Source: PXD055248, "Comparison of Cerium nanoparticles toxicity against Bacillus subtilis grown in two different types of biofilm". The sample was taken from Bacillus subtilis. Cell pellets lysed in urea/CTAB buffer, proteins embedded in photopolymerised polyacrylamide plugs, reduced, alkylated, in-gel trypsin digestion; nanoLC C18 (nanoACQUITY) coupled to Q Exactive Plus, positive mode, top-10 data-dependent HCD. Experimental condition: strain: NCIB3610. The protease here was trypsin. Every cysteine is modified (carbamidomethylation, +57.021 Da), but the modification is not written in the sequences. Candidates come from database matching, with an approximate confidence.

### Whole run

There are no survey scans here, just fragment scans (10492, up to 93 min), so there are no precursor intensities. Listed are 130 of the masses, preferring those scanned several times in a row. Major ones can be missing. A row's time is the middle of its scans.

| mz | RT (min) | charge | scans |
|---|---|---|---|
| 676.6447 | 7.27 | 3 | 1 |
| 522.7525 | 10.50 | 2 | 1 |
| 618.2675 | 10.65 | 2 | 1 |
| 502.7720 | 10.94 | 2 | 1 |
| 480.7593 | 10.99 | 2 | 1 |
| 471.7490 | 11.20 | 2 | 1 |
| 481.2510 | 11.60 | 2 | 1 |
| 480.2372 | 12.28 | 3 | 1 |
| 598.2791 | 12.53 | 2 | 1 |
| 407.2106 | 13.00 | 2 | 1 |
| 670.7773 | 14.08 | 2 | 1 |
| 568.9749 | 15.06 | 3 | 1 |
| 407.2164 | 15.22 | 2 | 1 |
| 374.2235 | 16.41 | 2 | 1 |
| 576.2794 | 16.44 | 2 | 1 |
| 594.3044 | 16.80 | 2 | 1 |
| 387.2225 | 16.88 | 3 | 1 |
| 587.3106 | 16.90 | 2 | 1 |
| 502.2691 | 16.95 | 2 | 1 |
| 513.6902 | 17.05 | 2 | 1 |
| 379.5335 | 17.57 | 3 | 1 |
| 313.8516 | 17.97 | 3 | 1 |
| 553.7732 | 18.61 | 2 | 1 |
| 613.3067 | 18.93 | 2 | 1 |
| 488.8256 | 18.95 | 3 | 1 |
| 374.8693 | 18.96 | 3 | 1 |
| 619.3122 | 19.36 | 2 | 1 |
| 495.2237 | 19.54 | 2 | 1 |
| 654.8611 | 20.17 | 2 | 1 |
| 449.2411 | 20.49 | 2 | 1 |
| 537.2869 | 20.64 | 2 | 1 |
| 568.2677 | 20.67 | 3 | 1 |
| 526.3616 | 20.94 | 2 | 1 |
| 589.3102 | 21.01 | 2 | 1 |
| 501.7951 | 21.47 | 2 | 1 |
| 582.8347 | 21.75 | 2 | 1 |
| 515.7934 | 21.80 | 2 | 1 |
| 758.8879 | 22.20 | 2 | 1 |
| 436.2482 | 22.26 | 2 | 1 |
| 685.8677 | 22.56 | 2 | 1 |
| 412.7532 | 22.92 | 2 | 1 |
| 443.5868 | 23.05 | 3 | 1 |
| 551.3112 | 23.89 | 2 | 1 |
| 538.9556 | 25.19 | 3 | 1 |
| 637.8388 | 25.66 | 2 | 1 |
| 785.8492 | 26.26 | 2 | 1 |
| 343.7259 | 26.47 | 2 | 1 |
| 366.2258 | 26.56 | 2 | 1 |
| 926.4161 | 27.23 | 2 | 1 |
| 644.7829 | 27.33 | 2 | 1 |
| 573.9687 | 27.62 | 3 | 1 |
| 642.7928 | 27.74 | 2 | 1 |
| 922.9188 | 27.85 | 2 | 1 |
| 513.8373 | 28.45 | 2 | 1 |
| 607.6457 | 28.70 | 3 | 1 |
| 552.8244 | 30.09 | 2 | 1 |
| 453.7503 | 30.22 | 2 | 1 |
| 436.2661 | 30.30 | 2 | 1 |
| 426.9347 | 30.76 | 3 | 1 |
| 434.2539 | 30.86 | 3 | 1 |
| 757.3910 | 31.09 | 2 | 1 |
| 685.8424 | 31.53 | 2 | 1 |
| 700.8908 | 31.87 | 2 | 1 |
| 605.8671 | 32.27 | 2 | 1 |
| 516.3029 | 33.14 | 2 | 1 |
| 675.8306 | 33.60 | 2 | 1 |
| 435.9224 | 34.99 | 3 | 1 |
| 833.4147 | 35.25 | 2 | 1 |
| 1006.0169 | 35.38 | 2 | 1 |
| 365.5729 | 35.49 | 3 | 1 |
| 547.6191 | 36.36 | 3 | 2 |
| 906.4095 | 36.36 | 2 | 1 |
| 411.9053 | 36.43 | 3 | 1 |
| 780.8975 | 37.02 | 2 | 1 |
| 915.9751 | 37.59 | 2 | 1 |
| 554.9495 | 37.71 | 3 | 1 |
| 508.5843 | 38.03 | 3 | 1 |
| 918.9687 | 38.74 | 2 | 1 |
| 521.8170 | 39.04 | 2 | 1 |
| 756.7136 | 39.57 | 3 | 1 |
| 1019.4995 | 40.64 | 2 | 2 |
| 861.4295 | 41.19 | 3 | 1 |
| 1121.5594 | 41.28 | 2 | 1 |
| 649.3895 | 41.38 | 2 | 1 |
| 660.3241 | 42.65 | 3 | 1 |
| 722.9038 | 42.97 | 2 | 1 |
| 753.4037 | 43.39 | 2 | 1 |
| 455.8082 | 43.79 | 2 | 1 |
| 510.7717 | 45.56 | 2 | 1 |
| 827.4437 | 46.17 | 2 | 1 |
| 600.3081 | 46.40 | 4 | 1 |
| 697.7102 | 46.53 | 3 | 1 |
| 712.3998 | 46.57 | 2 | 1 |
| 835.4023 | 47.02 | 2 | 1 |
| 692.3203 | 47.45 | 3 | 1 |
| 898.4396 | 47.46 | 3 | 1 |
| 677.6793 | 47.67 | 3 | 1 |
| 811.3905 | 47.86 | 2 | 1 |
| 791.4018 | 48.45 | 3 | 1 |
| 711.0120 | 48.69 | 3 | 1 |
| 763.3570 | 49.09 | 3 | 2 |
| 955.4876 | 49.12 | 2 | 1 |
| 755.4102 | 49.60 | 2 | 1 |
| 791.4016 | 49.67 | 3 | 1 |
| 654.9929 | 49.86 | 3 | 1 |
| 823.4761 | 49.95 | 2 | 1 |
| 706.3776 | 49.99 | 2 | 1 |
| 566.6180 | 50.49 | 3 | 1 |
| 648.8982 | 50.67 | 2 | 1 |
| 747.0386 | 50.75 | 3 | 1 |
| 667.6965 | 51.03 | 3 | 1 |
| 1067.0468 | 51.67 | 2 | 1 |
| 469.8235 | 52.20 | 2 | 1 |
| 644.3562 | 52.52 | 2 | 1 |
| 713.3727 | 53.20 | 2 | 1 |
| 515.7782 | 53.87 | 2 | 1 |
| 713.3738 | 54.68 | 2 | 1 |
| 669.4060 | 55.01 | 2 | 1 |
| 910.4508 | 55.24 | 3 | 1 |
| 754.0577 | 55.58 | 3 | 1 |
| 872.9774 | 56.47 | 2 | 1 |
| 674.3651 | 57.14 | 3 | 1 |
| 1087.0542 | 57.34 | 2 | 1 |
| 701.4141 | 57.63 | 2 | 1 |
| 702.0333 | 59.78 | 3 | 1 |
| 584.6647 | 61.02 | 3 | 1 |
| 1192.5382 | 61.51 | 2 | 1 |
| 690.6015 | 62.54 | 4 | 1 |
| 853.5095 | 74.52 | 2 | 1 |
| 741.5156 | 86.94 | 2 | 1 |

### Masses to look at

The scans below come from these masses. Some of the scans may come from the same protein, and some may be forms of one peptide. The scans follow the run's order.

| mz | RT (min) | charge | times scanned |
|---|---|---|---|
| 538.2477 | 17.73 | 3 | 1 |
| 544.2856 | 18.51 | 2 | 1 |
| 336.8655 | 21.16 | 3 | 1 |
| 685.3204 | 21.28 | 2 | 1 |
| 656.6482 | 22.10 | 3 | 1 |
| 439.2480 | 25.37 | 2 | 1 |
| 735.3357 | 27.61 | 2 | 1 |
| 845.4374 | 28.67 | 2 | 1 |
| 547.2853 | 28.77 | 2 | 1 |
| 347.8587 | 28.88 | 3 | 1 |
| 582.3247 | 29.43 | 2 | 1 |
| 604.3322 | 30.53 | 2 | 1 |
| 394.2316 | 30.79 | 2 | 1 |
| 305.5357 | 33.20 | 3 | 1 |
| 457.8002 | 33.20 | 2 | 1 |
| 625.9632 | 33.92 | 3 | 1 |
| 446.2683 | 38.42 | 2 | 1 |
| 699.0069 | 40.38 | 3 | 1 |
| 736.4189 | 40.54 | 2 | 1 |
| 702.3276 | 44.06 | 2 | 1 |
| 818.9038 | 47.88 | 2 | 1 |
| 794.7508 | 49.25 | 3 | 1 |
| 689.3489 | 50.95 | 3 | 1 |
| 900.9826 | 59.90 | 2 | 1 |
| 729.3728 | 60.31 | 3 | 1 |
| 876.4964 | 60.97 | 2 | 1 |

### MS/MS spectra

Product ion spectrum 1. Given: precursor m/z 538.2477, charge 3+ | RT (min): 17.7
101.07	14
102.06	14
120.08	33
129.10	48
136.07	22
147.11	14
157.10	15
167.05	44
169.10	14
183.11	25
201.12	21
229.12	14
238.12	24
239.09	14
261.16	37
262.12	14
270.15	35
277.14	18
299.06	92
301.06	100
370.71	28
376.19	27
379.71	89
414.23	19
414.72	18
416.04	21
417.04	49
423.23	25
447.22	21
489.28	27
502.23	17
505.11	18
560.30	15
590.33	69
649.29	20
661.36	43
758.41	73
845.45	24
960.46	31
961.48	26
Fragment ions: y1 +K = 147.11, y2 +N = 261.16, y4 +AD = 447.22, y5 +I = 560.30, b4 = 502.23, b5 +F = 649.29, y1-H2O = 129.10, immonium Q = 101.07, immonium E = 102.06, immonium F = 120.08
Suggested sequence: TRDEFEQM(+15.99)IADNK (90%)
Source protein: Guanylate kinase (gmk, O34328)

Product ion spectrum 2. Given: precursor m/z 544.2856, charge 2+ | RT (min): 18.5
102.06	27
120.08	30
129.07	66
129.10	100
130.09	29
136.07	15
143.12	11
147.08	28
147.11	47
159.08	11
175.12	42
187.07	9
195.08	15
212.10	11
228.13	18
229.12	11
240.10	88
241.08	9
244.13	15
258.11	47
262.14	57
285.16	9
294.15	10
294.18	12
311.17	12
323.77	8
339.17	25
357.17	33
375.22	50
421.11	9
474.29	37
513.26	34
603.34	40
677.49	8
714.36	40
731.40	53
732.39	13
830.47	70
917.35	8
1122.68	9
Fragment ions: y1 +K = 147.11, y2 +D = 262.14, y3 +L = 375.22, y4 +V = 474.29, y5 +E = 603.34, y6 +Q = 731.40, y7 +V = 830.47, b2 +EQ = 258.11, b3 +V = 357.17, y1-H2O = 129.10, y1-NH3 = 130.09, y2-H2O = 244.13, y6-NH3 = 714.36, b2-H2O = 240.10, b2-NH3 = 241.08, b3-H2O = 339.17, a1 = 102.06, int. QV = 228.13, int. EV = 229.12
Suggested sequence: EQVQEVLDK (99%)
Source protein: Putative nitrogen fixation protein YutI (yutI, O32119)

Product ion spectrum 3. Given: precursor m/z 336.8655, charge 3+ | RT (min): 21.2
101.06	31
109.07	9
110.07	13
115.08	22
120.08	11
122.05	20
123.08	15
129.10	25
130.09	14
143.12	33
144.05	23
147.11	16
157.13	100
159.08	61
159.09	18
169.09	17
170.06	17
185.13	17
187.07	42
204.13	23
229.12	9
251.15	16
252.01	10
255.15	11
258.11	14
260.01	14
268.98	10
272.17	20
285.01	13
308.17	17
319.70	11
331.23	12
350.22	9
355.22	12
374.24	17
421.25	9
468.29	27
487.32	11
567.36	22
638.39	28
Fragment ions: y1 +K = 147.11, y3 +LA = 331.23, y4 +H = 468.29, y5 +V = 567.36, y6 +A = 638.39, y6²⁺ = 319.70, y7²⁺ +A = 355.22, b2 +AL = 185.13, y1-H2O = 129.10, y1-NH3 = 130.09, a2 = 157.13, int. DAA = 258.11, int. AVH = 308.17, int. VHL = 350.22, int. AVHL = 421.25, immonium H = 110.07
Suggested sequence: ALDAAVHLAK (99%)
Source protein: Universal stress protein YxiE (yxiE, P42297)

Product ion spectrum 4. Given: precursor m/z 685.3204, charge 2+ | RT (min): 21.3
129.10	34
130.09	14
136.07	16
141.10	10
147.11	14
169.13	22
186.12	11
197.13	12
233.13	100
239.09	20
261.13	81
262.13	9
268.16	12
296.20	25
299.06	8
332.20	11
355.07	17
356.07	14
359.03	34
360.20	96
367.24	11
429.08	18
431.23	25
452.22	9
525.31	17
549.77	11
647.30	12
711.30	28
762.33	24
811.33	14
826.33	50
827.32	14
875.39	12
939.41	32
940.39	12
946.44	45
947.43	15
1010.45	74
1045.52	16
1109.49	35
Fragment ions: y1 +K = 147.11, y4 +M(+15.99)SA = 452.22, y7 +GSD = 711.30, y8 +D = 826.33, y9 +I = 939.41, y10 +A = 1010.45, b2 +M(+15.99)L = 261.13, b3 +V = 360.20, b4 +A = 431.23, y1-H2O = 129.10, y1-NH3 = 130.09, y8-CH4SO = 762.33, y11-CH4SO = 1045.52, b2-CH4SO = 197.13, b3-CH4SO = 296.20, b4-CH4SO = 367.24, a2 = 233.13, a3 = 332.20
Suggested sequence: M(+15.99)LVAIDGSDM(+15.99)SAK (99%)
Source protein: Universal stress protein YxiE (yxiE, P42297)

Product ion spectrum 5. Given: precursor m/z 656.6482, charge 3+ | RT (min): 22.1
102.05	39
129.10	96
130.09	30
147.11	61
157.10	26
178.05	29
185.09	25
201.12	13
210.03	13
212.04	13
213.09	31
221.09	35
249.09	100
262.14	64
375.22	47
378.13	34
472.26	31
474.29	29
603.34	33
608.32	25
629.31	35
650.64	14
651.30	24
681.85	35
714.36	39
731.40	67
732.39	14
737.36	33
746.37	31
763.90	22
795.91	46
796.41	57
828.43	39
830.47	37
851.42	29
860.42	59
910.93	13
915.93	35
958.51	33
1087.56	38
Compared with scan 2, the neutral mass is about 880.37 Da heavier. Recurring here: scan 2's y1, y2, y3, y4, y5, y6 and y7.
Fragment ions: y1 +K = 147.11, y2 +D = 262.14, y3 +L = 375.22, y4 +V = 474.29, y5 +E = 603.34, y6 +Q = 731.40, y7 +V = 830.47, y8 +Q = 958.51, y9 +E = 1087.56, y11²⁺ +M(+15.99)K = 681.85, y12²⁺ +E = 746.37, y13²⁺ +V = 795.91, y14²⁺ +E = 860.42, b2 +M(+15.99)T = 249.09, b3 +E = 378.13, y1-H2O = 129.10, y1-NH3 = 130.09, y6-NH3 = 714.36, y12-H2O²⁺ = 737.36, y13-CH4SO²⁺ = 763.90, y14-CH4SO²⁺ = 828.43, y14-H2O²⁺ = 851.42, b2-CH4SO = 185.09, a2 = 221.09, precursor-H2O³⁺ = 650.64, immonium E = 102.05, y13²⁺ iso1 = 796.41
Suggested sequence: M(+15.99)TEVEM(+15.99)KEQVQEVLDK (99%)
Source protein: Putative nitrogen fixation protein YutI (yutI, O32119)

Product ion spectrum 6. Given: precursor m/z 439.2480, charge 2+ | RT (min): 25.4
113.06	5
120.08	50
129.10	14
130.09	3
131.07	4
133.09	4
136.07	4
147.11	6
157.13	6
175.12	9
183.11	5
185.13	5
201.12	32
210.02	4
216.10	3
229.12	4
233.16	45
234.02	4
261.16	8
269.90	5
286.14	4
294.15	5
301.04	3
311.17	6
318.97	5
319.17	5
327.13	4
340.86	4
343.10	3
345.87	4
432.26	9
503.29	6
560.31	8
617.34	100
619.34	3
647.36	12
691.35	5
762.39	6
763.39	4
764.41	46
Fragment ions: y1 +R = 175.12, y3 +GS = 319.17, y4 +L = 432.26, y5 +A = 503.29, y6 +G = 560.31, y7 +G = 617.34, y8 +F = 764.41, b2 +IF = 261.16, a2 = 233.16, int. AL-CO = 157.13, int. AL = 185.13, immonium F = 120.08
Suggested sequence: IFGGALGSR (99%)
Source protein: Probable L-serine dehydratase, alpha chain (sdaAA, O34607)

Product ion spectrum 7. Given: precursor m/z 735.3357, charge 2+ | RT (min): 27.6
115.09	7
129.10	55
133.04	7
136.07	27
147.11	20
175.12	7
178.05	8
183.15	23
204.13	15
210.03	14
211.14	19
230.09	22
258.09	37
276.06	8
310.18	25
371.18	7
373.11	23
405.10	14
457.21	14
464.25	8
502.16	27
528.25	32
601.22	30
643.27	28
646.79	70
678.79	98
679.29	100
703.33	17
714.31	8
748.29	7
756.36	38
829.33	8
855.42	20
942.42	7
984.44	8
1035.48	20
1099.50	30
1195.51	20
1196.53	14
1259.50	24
Fragment ions: y1 +K = 147.11, y2 +Y = 310.18, y3 +M(+15.99) = 457.21, y4 +A = 528.25, y5 +D = 643.27, y6 +I = 756.36, y7 +V = 855.42, y9 +DE = 1099.50, y11²⁺ +PC = 678.79, b2 +IP = 211.14, b3 +C = 371.18, b6 +DEV = 714.31, b8 +ID = 942.42, y1-H2O = 129.10, y11-CH4SO²⁺ = 646.79, a2 = 183.15, precursor-CH4SO²⁺ = 703.33, int. PC-CO = 230.09, int. PC = 258.09, int. CD = 276.06, int. PCD = 373.11, int. PCDE = 502.16, immonium C(cam) = 133.04, immonium Y = 136.07, y11²⁺ iso1 = 679.29
Suggested sequence: IPCDEVIDAM(+15.99)YK (99%)
Source protein: Probable L-serine dehydratase, alpha chain (sdaAA, O34607)

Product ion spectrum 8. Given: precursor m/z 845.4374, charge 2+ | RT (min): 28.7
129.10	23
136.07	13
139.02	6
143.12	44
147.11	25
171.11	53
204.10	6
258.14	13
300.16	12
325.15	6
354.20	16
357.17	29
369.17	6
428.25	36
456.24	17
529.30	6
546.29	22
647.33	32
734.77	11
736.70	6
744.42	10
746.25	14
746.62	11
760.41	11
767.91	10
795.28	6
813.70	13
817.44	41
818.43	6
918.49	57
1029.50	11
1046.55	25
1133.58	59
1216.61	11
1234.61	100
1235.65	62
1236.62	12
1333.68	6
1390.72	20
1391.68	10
Fragment ions: y1 +K = 147.11, y6 = 546.29, y7 +T = 647.33, y8 +L = 760.41, y9 +G = 817.44, y10 +T = 918.49, y11 +Q = 1046.55, y12 +S = 1133.58, y13 +T = 1234.61, y14 +V = 1333.68, y15 +G = 1390.72, b2 +GL = 171.11, b3 +E = 300.16, b4 +G = 357.17, b5 +V = 456.24, y1-H2O = 129.10, y11-NH3 = 1029.50, y13-H2O = 1216.61, a2 = 143.12, int. GVT = 258.14
Suggested sequence: GLEGVTSQTGLTGGDAVK (99%)
Source protein: Probable L-serine dehydratase, alpha chain (sdaAA, O34607)

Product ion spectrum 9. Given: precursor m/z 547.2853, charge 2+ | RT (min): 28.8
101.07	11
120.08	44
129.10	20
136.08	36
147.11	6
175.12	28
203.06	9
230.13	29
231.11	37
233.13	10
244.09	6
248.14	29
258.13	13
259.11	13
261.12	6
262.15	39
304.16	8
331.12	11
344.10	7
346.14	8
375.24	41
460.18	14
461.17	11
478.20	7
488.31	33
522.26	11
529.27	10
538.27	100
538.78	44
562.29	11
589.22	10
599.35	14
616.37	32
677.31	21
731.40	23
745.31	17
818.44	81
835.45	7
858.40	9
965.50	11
Fragment ions: y1 +R = 175.12, y2 +S = 262.15, y3 +L = 375.24, y4 +L = 488.31, y5 +Q = 616.37, y6 +D = 731.40, y7 +S = 818.44, y8 +F = 965.50, b4 = 478.20, y5-NH3 = 599.35, b2-H2O = 258.13, b2-NH3 = 259.11, b3-NH3 = 346.14, b4-H2O = 460.18, b4-NH3 = 461.17, b5-NH3 = 589.22, a1 = 101.07, a2 = 248.14, precursor-H2O²⁺ = 538.27, int. SD = 203.06, int. DQ = 244.09, immonium F = 120.08
Suggested sequence: QFSDQLLSR (99%)
Source protein: 8-amino-7-oxononanoate synthase 1 (kbl, O31777)

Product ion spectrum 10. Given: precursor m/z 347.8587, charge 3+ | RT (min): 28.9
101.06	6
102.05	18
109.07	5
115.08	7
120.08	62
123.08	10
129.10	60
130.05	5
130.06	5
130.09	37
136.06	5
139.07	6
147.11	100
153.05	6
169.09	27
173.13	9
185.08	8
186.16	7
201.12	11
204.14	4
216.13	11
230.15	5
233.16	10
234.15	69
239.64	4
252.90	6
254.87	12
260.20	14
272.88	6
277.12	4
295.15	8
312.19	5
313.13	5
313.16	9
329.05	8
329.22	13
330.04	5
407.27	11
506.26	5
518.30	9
Fragment ions: y1 +K = 147.11, y2 +L = 260.20, y3 +F = 407.27, y3²⁺ = 204.14, b2 +TK = 230.15, b4 +EF = 506.26, y1-H2O = 129.10, y1-NH3 = 130.09, y4-H2O = 518.30, int. EF = 277.12, immonium E = 102.05, immonium F = 120.08
Suggested sequence: TKEFEFLK (99%)
Source protein: 8-amino-7-oxononanoate synthase 1 (kbl, O31777)

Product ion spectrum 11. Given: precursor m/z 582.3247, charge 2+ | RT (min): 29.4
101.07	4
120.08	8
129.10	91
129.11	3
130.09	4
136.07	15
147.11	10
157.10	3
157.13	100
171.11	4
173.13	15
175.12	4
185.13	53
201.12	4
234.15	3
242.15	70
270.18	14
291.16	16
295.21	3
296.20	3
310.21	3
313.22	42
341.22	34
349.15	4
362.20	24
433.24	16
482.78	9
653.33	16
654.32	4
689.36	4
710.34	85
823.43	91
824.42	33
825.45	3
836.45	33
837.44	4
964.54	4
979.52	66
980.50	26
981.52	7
Fragment ions: y1 +K = 147.11, y2 +S = 234.15, y3 +G = 291.16, y4 +A = 362.20, y5 +A = 433.24, y7 +GY = 653.33, y8 +G = 710.34, y9 +L = 823.43, y11 +GV = 979.52, b2 +AI = 185.13, b3 +G = 242.15, b4 +V = 341.22, y1-H2O = 129.10, y1-NH3 = 130.09, a2 = 157.13, a4 = 313.22, int. GV = 157.10, int. IG = 171.11, int. GGYA = 349.15, immonium Y = 136.07
Suggested sequence: AIGVLGGYAAGSK (99%)
Source protein: 8-amino-7-oxononanoate synthase 1 (kbl, O31777)

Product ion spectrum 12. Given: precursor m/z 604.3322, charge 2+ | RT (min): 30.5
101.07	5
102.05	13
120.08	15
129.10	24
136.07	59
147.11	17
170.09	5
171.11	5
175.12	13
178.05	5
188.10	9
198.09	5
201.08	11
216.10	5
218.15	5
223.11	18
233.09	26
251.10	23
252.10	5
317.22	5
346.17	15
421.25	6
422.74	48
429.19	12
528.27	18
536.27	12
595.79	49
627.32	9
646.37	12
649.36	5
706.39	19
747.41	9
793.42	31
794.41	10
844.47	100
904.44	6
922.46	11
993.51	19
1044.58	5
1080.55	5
Fragment ions: y1 +K = 147.11, y2 +A = 218.15, y3 +V = 317.22, y6 +TEV = 646.37, y7 +T = 747.41, y8 +P = 844.47, y8²⁺ = 422.74, y10 +SL = 1044.58, b2 +YS = 251.10, y1-H2O = 129.10, b2-H2O = 233.09, b3-H2O = 346.17, a2 = 223.11, int. VA = 171.11, int. PTTE = 429.19, int. PTTEV = 528.27, immonium E = 102.05, immonium Y = 136.07
Suggested sequence: YSLPTTEVVAK (99%)
Source protein: 6-carboxy-5,6,7,8-tetrahydropterin synthase (queD, O31676)

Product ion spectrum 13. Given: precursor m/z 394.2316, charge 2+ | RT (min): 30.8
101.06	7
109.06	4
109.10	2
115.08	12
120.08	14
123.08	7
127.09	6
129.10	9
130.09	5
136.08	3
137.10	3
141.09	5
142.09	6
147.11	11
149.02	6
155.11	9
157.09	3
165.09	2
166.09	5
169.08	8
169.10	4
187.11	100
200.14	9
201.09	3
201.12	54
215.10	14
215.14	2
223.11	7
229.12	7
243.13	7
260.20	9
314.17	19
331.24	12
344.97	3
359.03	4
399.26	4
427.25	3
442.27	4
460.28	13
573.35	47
Fragment ions: y1 +K = 147.11, y2 +L = 260.20, y3 +A = 331.24, y4 +E = 460.28, y5 +L = 573.35, b2 +DV = 215.10, y1-H2O = 129.10, y1-NH3 = 130.09, y4-H2O = 442.27, a2 = 187.11, int. EA = 201.09, int. LE-CO = 215.14, int. LE = 243.13, int. LEA = 314.17, int. LEAL = 427.25
Suggested sequence: DVLEALK (99%)
Source protein: Intracellular exo-alpha-L-arabinofuranosidase 2 (abf2, P94552)

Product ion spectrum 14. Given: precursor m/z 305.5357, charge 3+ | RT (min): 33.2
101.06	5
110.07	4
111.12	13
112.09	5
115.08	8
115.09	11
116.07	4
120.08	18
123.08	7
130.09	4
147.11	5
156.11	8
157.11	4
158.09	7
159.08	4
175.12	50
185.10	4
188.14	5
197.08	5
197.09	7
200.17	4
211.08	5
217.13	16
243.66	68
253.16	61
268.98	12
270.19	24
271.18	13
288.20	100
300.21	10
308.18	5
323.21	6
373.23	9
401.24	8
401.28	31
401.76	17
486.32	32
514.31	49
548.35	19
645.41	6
Fragment ions: y1 +R = 175.12, y2 +L = 288.20, y3 +L = 401.28, y4 +F = 548.35, y5 +P = 645.41, y5²⁺ = 323.21, b2 +LR = 270.19, b4 +PF = 514.31, y1-H2O = 157.11, y1-NH3 = 158.09, y2-NH3 = 271.18, b2-NH3 = 253.16, immonium R-NH3 = 112.09, immonium F = 120.08
Suggested sequence: LRPFLLR (98%)
Source protein: Putative nitrogen fixation protein YutI (yutI, O32119) (or a close relative)

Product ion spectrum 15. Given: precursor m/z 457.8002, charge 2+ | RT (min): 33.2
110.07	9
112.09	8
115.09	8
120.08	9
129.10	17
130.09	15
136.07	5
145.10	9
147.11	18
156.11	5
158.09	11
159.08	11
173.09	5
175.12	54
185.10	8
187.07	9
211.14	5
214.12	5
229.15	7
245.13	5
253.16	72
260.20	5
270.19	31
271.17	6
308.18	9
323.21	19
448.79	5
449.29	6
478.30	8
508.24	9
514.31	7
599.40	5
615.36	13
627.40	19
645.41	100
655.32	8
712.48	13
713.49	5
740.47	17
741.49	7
Same neutral mass as scan 14, at another charge and at about the same time. The peaks in common include that scan's b2, b4, y1, y5 and y5²⁺.
Fragment ions: y1 +R = 175.12, y5 = 645.41, y5²⁺ = 323.21, b2 +LR = 270.19, b4 +PF = 514.31, b5 +L = 627.40, b6 +L = 740.47, y1-NH3 = 158.09, y2-NH3 = 271.17, b2-NH3 = 253.16, a6 = 712.48, precursor-H2O²⁺ = 448.79, precursor-NH3²⁺ = 449.29, int. PF = 245.13, immonium R-NH3 = 112.09, immonium F = 120.08
Suggested sequence: LRPFLLR (85%); another sequence or form (15%)
Source protein: Putative nitrogen fixation protein YutI (yutI, O32119) (or a close relative)

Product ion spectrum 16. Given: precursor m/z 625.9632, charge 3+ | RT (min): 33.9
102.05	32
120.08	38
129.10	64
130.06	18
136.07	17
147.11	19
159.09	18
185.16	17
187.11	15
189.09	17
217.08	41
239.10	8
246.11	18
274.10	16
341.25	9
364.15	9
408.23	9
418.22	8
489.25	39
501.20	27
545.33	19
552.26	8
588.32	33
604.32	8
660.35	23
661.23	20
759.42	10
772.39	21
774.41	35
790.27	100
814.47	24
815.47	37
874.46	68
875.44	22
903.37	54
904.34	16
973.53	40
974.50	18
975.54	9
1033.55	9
Fragment ions: y1 +K = 147.11, y5 = 545.33, y6 +D = 660.35, y7 +V = 759.42, y8 +D = 874.46, y9 +V = 973.53, b5 = 501.20, b6 +C = 661.23, b7 +E = 790.27, b8 +L = 903.37, y1-H2O = 129.10, y3-H2O = 341.25, immonium E = 102.05
Suggested sequence: RDGGDCELVDVDEGIVK (99%)
Source protein: Putative nitrogen fixation protein YutI (yutI, O32119)

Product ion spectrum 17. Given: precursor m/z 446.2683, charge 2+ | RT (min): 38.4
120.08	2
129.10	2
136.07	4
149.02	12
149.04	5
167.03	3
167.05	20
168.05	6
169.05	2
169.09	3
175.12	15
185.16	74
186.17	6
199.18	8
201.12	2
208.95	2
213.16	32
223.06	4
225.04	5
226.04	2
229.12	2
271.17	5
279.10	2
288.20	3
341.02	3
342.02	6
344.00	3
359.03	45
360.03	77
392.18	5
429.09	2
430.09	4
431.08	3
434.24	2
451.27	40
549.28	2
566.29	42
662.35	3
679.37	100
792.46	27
Fragment ions: y1 +R = 175.12, y2 +L = 288.20, y3 +Y = 451.27, y4 +D = 566.29, y5 +I = 679.37, y6 +L = 792.46, b2 +VL = 213.16, y2-NH3 = 271.17, y3-NH3 = 434.24, y5-NH3 = 662.35, a2 = 185.16, int. ID-CO = 201.12, int. ID = 229.12, int. DY = 279.10, immonium Y = 136.07, a2 iso1 = 186.17
Suggested sequence: VLIDYLR (99%)
Source protein: 8-amino-7-oxononanoate synthase 1 (kbl, O31777)

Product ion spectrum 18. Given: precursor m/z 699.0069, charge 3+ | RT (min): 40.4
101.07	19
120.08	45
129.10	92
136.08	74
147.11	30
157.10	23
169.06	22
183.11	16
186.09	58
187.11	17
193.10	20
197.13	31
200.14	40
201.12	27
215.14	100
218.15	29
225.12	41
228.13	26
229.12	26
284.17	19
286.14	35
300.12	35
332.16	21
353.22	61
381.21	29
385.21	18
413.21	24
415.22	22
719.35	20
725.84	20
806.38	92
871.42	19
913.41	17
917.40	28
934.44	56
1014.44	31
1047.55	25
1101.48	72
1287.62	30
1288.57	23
Fragment ions: -
Suggested sequence: unidentified

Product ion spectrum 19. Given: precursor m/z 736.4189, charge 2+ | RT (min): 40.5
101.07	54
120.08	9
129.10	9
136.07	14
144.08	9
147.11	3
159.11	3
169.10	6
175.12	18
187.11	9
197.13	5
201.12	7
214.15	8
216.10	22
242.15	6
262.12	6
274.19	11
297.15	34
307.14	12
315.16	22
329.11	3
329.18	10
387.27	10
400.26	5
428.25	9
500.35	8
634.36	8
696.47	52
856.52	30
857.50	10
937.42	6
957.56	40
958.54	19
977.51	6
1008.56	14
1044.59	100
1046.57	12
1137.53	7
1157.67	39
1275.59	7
Fragment ions: y1 +R = 175.12, y2 +V = 274.19, y3 +I = 387.27, y4 +L = 500.35, y6 +PV = 696.47, y7 +C = 856.52, y8 +T = 957.56, y9 +S = 1044.59, y10 +L = 1157.67, b2 +VS = 187.11, b3 +Q = 315.16, b4 +L = 428.25, y11-H2O²⁺ = 634.36, b2-H2O = 169.10, b3-H2O = 297.15, a2 = 159.11, a4 = 400.26, int. PV = 197.13, int. LS = 201.12, int. QL-CO = 214.15, int. SQ = 216.10, int. QL = 242.15, int. SQL = 329.18, immonium Q = 101.07
Suggested sequence: VSQLSTCPVLIVR (99%)
Source protein: Universal stress protein YxiE (yxiE, P42297)

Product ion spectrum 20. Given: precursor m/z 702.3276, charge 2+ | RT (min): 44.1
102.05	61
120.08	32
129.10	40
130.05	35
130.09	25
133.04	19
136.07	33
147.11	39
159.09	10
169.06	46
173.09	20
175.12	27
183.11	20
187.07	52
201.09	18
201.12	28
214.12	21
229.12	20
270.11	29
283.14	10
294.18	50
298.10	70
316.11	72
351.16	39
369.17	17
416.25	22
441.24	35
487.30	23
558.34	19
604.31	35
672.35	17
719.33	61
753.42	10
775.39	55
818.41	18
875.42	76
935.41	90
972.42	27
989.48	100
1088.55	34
Fragment ions: y1 +K = 147.11, y2 +F = 294.18, y3 +F = 441.24, y4 +Y = 604.31, y5 +D = 719.33, y6 +V = 818.41, y7 +G = 875.42, y8 +N = 989.48, y9 +V = 1088.55, b2 +EG = 187.07, b3 +E = 316.11, y1-H2O = 129.10, y1-NH3 = 130.09, y8-NH3 = 972.42, b2-H2O = 169.06, b3-H2O = 298.10, a1 = 102.05, int. EV-CO = 201.12, int. VN = 214.12, int. EV = 229.12, immonium F = 120.08, immonium Y = 136.07
Suggested sequence: EGEVNGVDYFFK (99%)
Source protein: Guanylate kinase (gmk, O34328)

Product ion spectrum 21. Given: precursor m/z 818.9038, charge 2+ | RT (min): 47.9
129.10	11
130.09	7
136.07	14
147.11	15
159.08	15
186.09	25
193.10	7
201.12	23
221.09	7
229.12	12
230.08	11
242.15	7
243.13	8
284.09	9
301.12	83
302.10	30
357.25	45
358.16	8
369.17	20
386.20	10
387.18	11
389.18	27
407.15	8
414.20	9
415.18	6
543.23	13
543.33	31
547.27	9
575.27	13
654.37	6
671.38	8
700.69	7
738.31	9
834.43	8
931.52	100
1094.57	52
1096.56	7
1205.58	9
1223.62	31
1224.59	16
Fragment ions: -
Suggested sequence: unidentified

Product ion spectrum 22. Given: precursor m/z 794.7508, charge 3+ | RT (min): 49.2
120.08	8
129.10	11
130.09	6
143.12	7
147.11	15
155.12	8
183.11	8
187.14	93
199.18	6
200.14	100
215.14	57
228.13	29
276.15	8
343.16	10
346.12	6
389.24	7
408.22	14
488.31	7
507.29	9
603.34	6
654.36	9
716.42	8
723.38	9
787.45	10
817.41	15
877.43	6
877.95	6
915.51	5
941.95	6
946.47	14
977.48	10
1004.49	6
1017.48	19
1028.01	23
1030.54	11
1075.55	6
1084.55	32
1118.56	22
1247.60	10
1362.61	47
Fragment ions: y1 +K = 147.11, y2 +E = 276.15, y3 +I = 389.24, y4 +V = 488.31, y5 +D = 603.34, y6 +L = 716.42, y7 +A = 787.45, y8 +Q = 915.51, y9 +D = 1030.54, y17²⁺ = 977.48, y18²⁺ +T = 1028.01, y19²⁺ +I = 1084.55, b2 +TI = 215.14, b20²⁺ = 1118.56, y1-H2O = 129.10, y1-NH3 = 130.09, y19-H2O²⁺ = 1075.55, a2 = 187.14
Suggested sequence: TIITAEHTKDELDQALDVIEK (99%)
Source protein: 8-amino-7-oxononanoate synthase 1 (kbl, O31777)
Probably co-isolated: NIDETAEYFVNFK/2 at m/z 795.38, with b2 = 228.13, y4 = 507.29, y5 = 654.36, y10 = 1247.60, y11 = 1362.61

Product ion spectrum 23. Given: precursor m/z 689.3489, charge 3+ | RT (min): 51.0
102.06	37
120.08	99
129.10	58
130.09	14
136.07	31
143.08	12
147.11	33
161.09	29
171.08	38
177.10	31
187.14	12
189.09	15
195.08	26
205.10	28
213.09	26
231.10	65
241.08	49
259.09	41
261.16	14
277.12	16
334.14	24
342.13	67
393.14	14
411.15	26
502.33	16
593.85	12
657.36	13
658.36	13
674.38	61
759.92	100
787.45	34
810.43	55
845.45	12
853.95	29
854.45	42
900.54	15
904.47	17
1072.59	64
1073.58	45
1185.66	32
Fragment ions: -
Suggested sequence: none found

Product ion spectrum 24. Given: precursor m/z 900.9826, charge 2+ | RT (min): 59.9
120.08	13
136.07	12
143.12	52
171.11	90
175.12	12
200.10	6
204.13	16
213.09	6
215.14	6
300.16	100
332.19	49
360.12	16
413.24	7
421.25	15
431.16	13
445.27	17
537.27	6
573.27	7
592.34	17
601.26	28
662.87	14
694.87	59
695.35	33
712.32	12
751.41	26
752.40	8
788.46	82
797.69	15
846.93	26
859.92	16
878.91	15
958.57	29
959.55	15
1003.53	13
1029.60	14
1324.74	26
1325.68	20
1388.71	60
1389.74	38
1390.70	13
Fragment ions: y2 +GK = 204.13, y4 +GA = 332.19, y5 +I = 445.27, y6 +F = 592.34, y8 +PV = 788.46, y10 +GL = 958.57, y11 +A = 1029.60, y14 +PDM(+15.99) = 1388.71, y14²⁺ = 694.87, y15²⁺ +L = 751.41, b2 +GI = 171.11, b3 +E = 300.16, b4 +L = 413.24, y14-CH4SO²⁺ = 662.87, a2 = 143.12, int. PD = 213.09, int. PDM(+15.99) = 360.12, int. PDM(+15.99)A = 431.16, int. PDM(+15.99)AGL = 601.26, immonium F = 120.08
Suggested sequence: GIELPDM(+15.99)AGLPVFIGAGK (99%)
Source protein: Putative hydrolase MhqD (mhqD, O34842)

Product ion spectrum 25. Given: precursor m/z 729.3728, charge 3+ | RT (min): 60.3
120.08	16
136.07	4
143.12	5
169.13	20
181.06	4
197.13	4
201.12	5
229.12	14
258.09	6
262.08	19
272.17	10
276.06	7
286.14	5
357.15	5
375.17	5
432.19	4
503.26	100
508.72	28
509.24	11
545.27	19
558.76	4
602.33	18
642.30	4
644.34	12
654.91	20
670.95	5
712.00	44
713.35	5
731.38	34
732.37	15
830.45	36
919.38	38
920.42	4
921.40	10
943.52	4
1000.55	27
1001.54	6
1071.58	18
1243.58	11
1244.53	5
Fragment ions: y4 = 503.26, y5 +V = 602.33, y6 +E = 731.38, y7 +V = 830.45, y8 +L = 943.52, y9 +G = 1000.55, y10 +A = 1071.58, b2 +NM(+15.99) = 262.08, b3 +L = 375.17, b4 +G = 432.19, b5 +L = 545.27, b6 +V = 644.34, b8 +CD = 919.38, b12 = 1243.58, y6-H2O = 713.35, b3-H2O = 357.15, int. PV-CO = 169.13, int. PV = 197.13, int. VE-CO = 201.12, int. VE = 229.12, int. PC = 258.09, int. CD = 276.06
Suggested sequence: NM(+15.99)LGLVCDPVAGLVEVPCVK (99%)
Source protein: Probable L-serine dehydratase, alpha chain (sdaAA, O34607)

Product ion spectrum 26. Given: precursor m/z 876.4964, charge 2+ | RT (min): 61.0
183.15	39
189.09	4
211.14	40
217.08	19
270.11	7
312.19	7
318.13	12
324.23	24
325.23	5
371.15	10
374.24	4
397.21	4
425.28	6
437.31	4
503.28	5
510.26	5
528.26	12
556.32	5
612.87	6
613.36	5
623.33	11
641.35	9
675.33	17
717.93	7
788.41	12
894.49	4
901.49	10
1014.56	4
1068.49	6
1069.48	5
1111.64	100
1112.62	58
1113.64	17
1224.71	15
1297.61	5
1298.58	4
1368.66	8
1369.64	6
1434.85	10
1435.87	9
Fragment ions: y4 = 374.24, y5 +E = 503.28, y7 +GD = 675.33, y8 +I = 788.41, y9 +L = 901.49, y10 +I = 1014.56, y11 +P = 1111.64, y11²⁺ = 556.32, y12 +L = 1224.71, y12²⁺ = 612.87, y14 +PI = 1434.85, y14²⁺ = 717.93, b2 +SE = 217.08, b3 +T = 318.13, b5 +PI = 528.26, b6 +L = 641.35, b5-H2O = 510.26, b6-H2O = 623.33, a2 = 189.09, a6 = 613.36, int. PI-CO = 183.15, int. PI = 211.14, int. TPI = 312.19, int. PIL = 324.23, int. TPIL = 425.28, int. ILPI = 437.31
Suggested sequence: SETPILPILIGDEGVAK (99%)
Source protein: 8-amino-7-oxononanoate synthase 1 (kbl, O31777)

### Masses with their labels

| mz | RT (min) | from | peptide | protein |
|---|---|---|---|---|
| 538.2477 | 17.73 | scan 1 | TRDEFEQM(+15.99)IADNK | gmk |
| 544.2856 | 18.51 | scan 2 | EQVQEVLDK | yutI |
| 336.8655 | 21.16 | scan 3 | ALDAAVHLAK | yxiE |
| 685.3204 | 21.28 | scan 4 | M(+15.99)LVAIDGSDM(+15.99)SAK | yxiE |
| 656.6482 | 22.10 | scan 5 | M(+15.99)TEVEM(+15.99)KEQVQEVLDK | yutI |
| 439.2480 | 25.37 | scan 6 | IFGGALGSR | sdaAA |
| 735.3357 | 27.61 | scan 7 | IPCDEVIDAM(+15.99)YK | sdaAA |
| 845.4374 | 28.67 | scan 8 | GLEGVTSQTGLTGGDAVK | sdaAA |
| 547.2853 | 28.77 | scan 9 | QFSDQLLSR | kbl |
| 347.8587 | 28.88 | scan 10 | TKEFEFLK | kbl |
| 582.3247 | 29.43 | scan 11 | AIGVLGGYAAGSK | kbl |
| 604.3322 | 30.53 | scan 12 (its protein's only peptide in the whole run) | YSLPTTEVVAK | queD (rests on one peptide) |
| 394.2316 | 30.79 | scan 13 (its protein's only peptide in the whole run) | DVLEALK | abf2 (rests on one peptide) |
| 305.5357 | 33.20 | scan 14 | LRPFLLR | yutI (or a close relative) |
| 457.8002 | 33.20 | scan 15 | LRPFLLR | yutI (or a close relative) |
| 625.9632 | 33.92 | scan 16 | RDGGDCELVDVDEGIVK | yutI |
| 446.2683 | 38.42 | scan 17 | VLIDYLR | kbl |
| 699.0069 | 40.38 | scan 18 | unknown | - |
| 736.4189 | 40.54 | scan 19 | VSQLSTCPVLIVR | yxiE |
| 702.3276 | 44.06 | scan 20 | EGEVNGVDYFFK | gmk |
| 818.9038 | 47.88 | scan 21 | unknown | - |
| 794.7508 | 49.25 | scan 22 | TIITAEHTKDELDQALDVIEK | kbl |
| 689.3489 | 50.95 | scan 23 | unknown | - |
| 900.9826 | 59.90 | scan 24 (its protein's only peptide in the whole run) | GIELPDM(+15.99)AGLPVFIGAGK | mhqD (rests on one peptide) |
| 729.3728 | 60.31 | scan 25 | NM(+15.99)LGLVCDPVAGLVEVPCVK | sdaAA |
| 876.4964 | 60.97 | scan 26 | SETPILPILIGDEGVAK | kbl |

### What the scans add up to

- Scans 1 and 20: 2 peptides of Guanylate kinase (gmk, O34328). These scans cover residues 46-70 of its 204 residues.
- Scans 2, 5, 14, 15 and 16: 4 peptides of Putative nitrogen fixation protein YutI (yutI, O32119). These scans cover residues 34-72 of its 111 residues. 1 of the peptides could also come from a close relative.
- Scans 3, 4 and 19: 3 peptides of Universal stress protein YxiE (yxiE, P42297). These scans cover residues 5-27 and 136-148 of its 148 residues.
- Scans 6, 7, 8 and 25: 4 peptides of Probable L-serine dehydratase, alpha chain (sdaAA, O34607). These scans cover residues 56-73, 202-221, 245-256 and 286-294 of its 300 residues.
- Scans 9, 10, 11, 17, 22 and 26: 6 peptides of 8-amino-7-oxononanoate synthase 1 (kbl, O31777). These scans cover residues 2-9, 241-260, 318-343 and 364-384 of its 392 residues.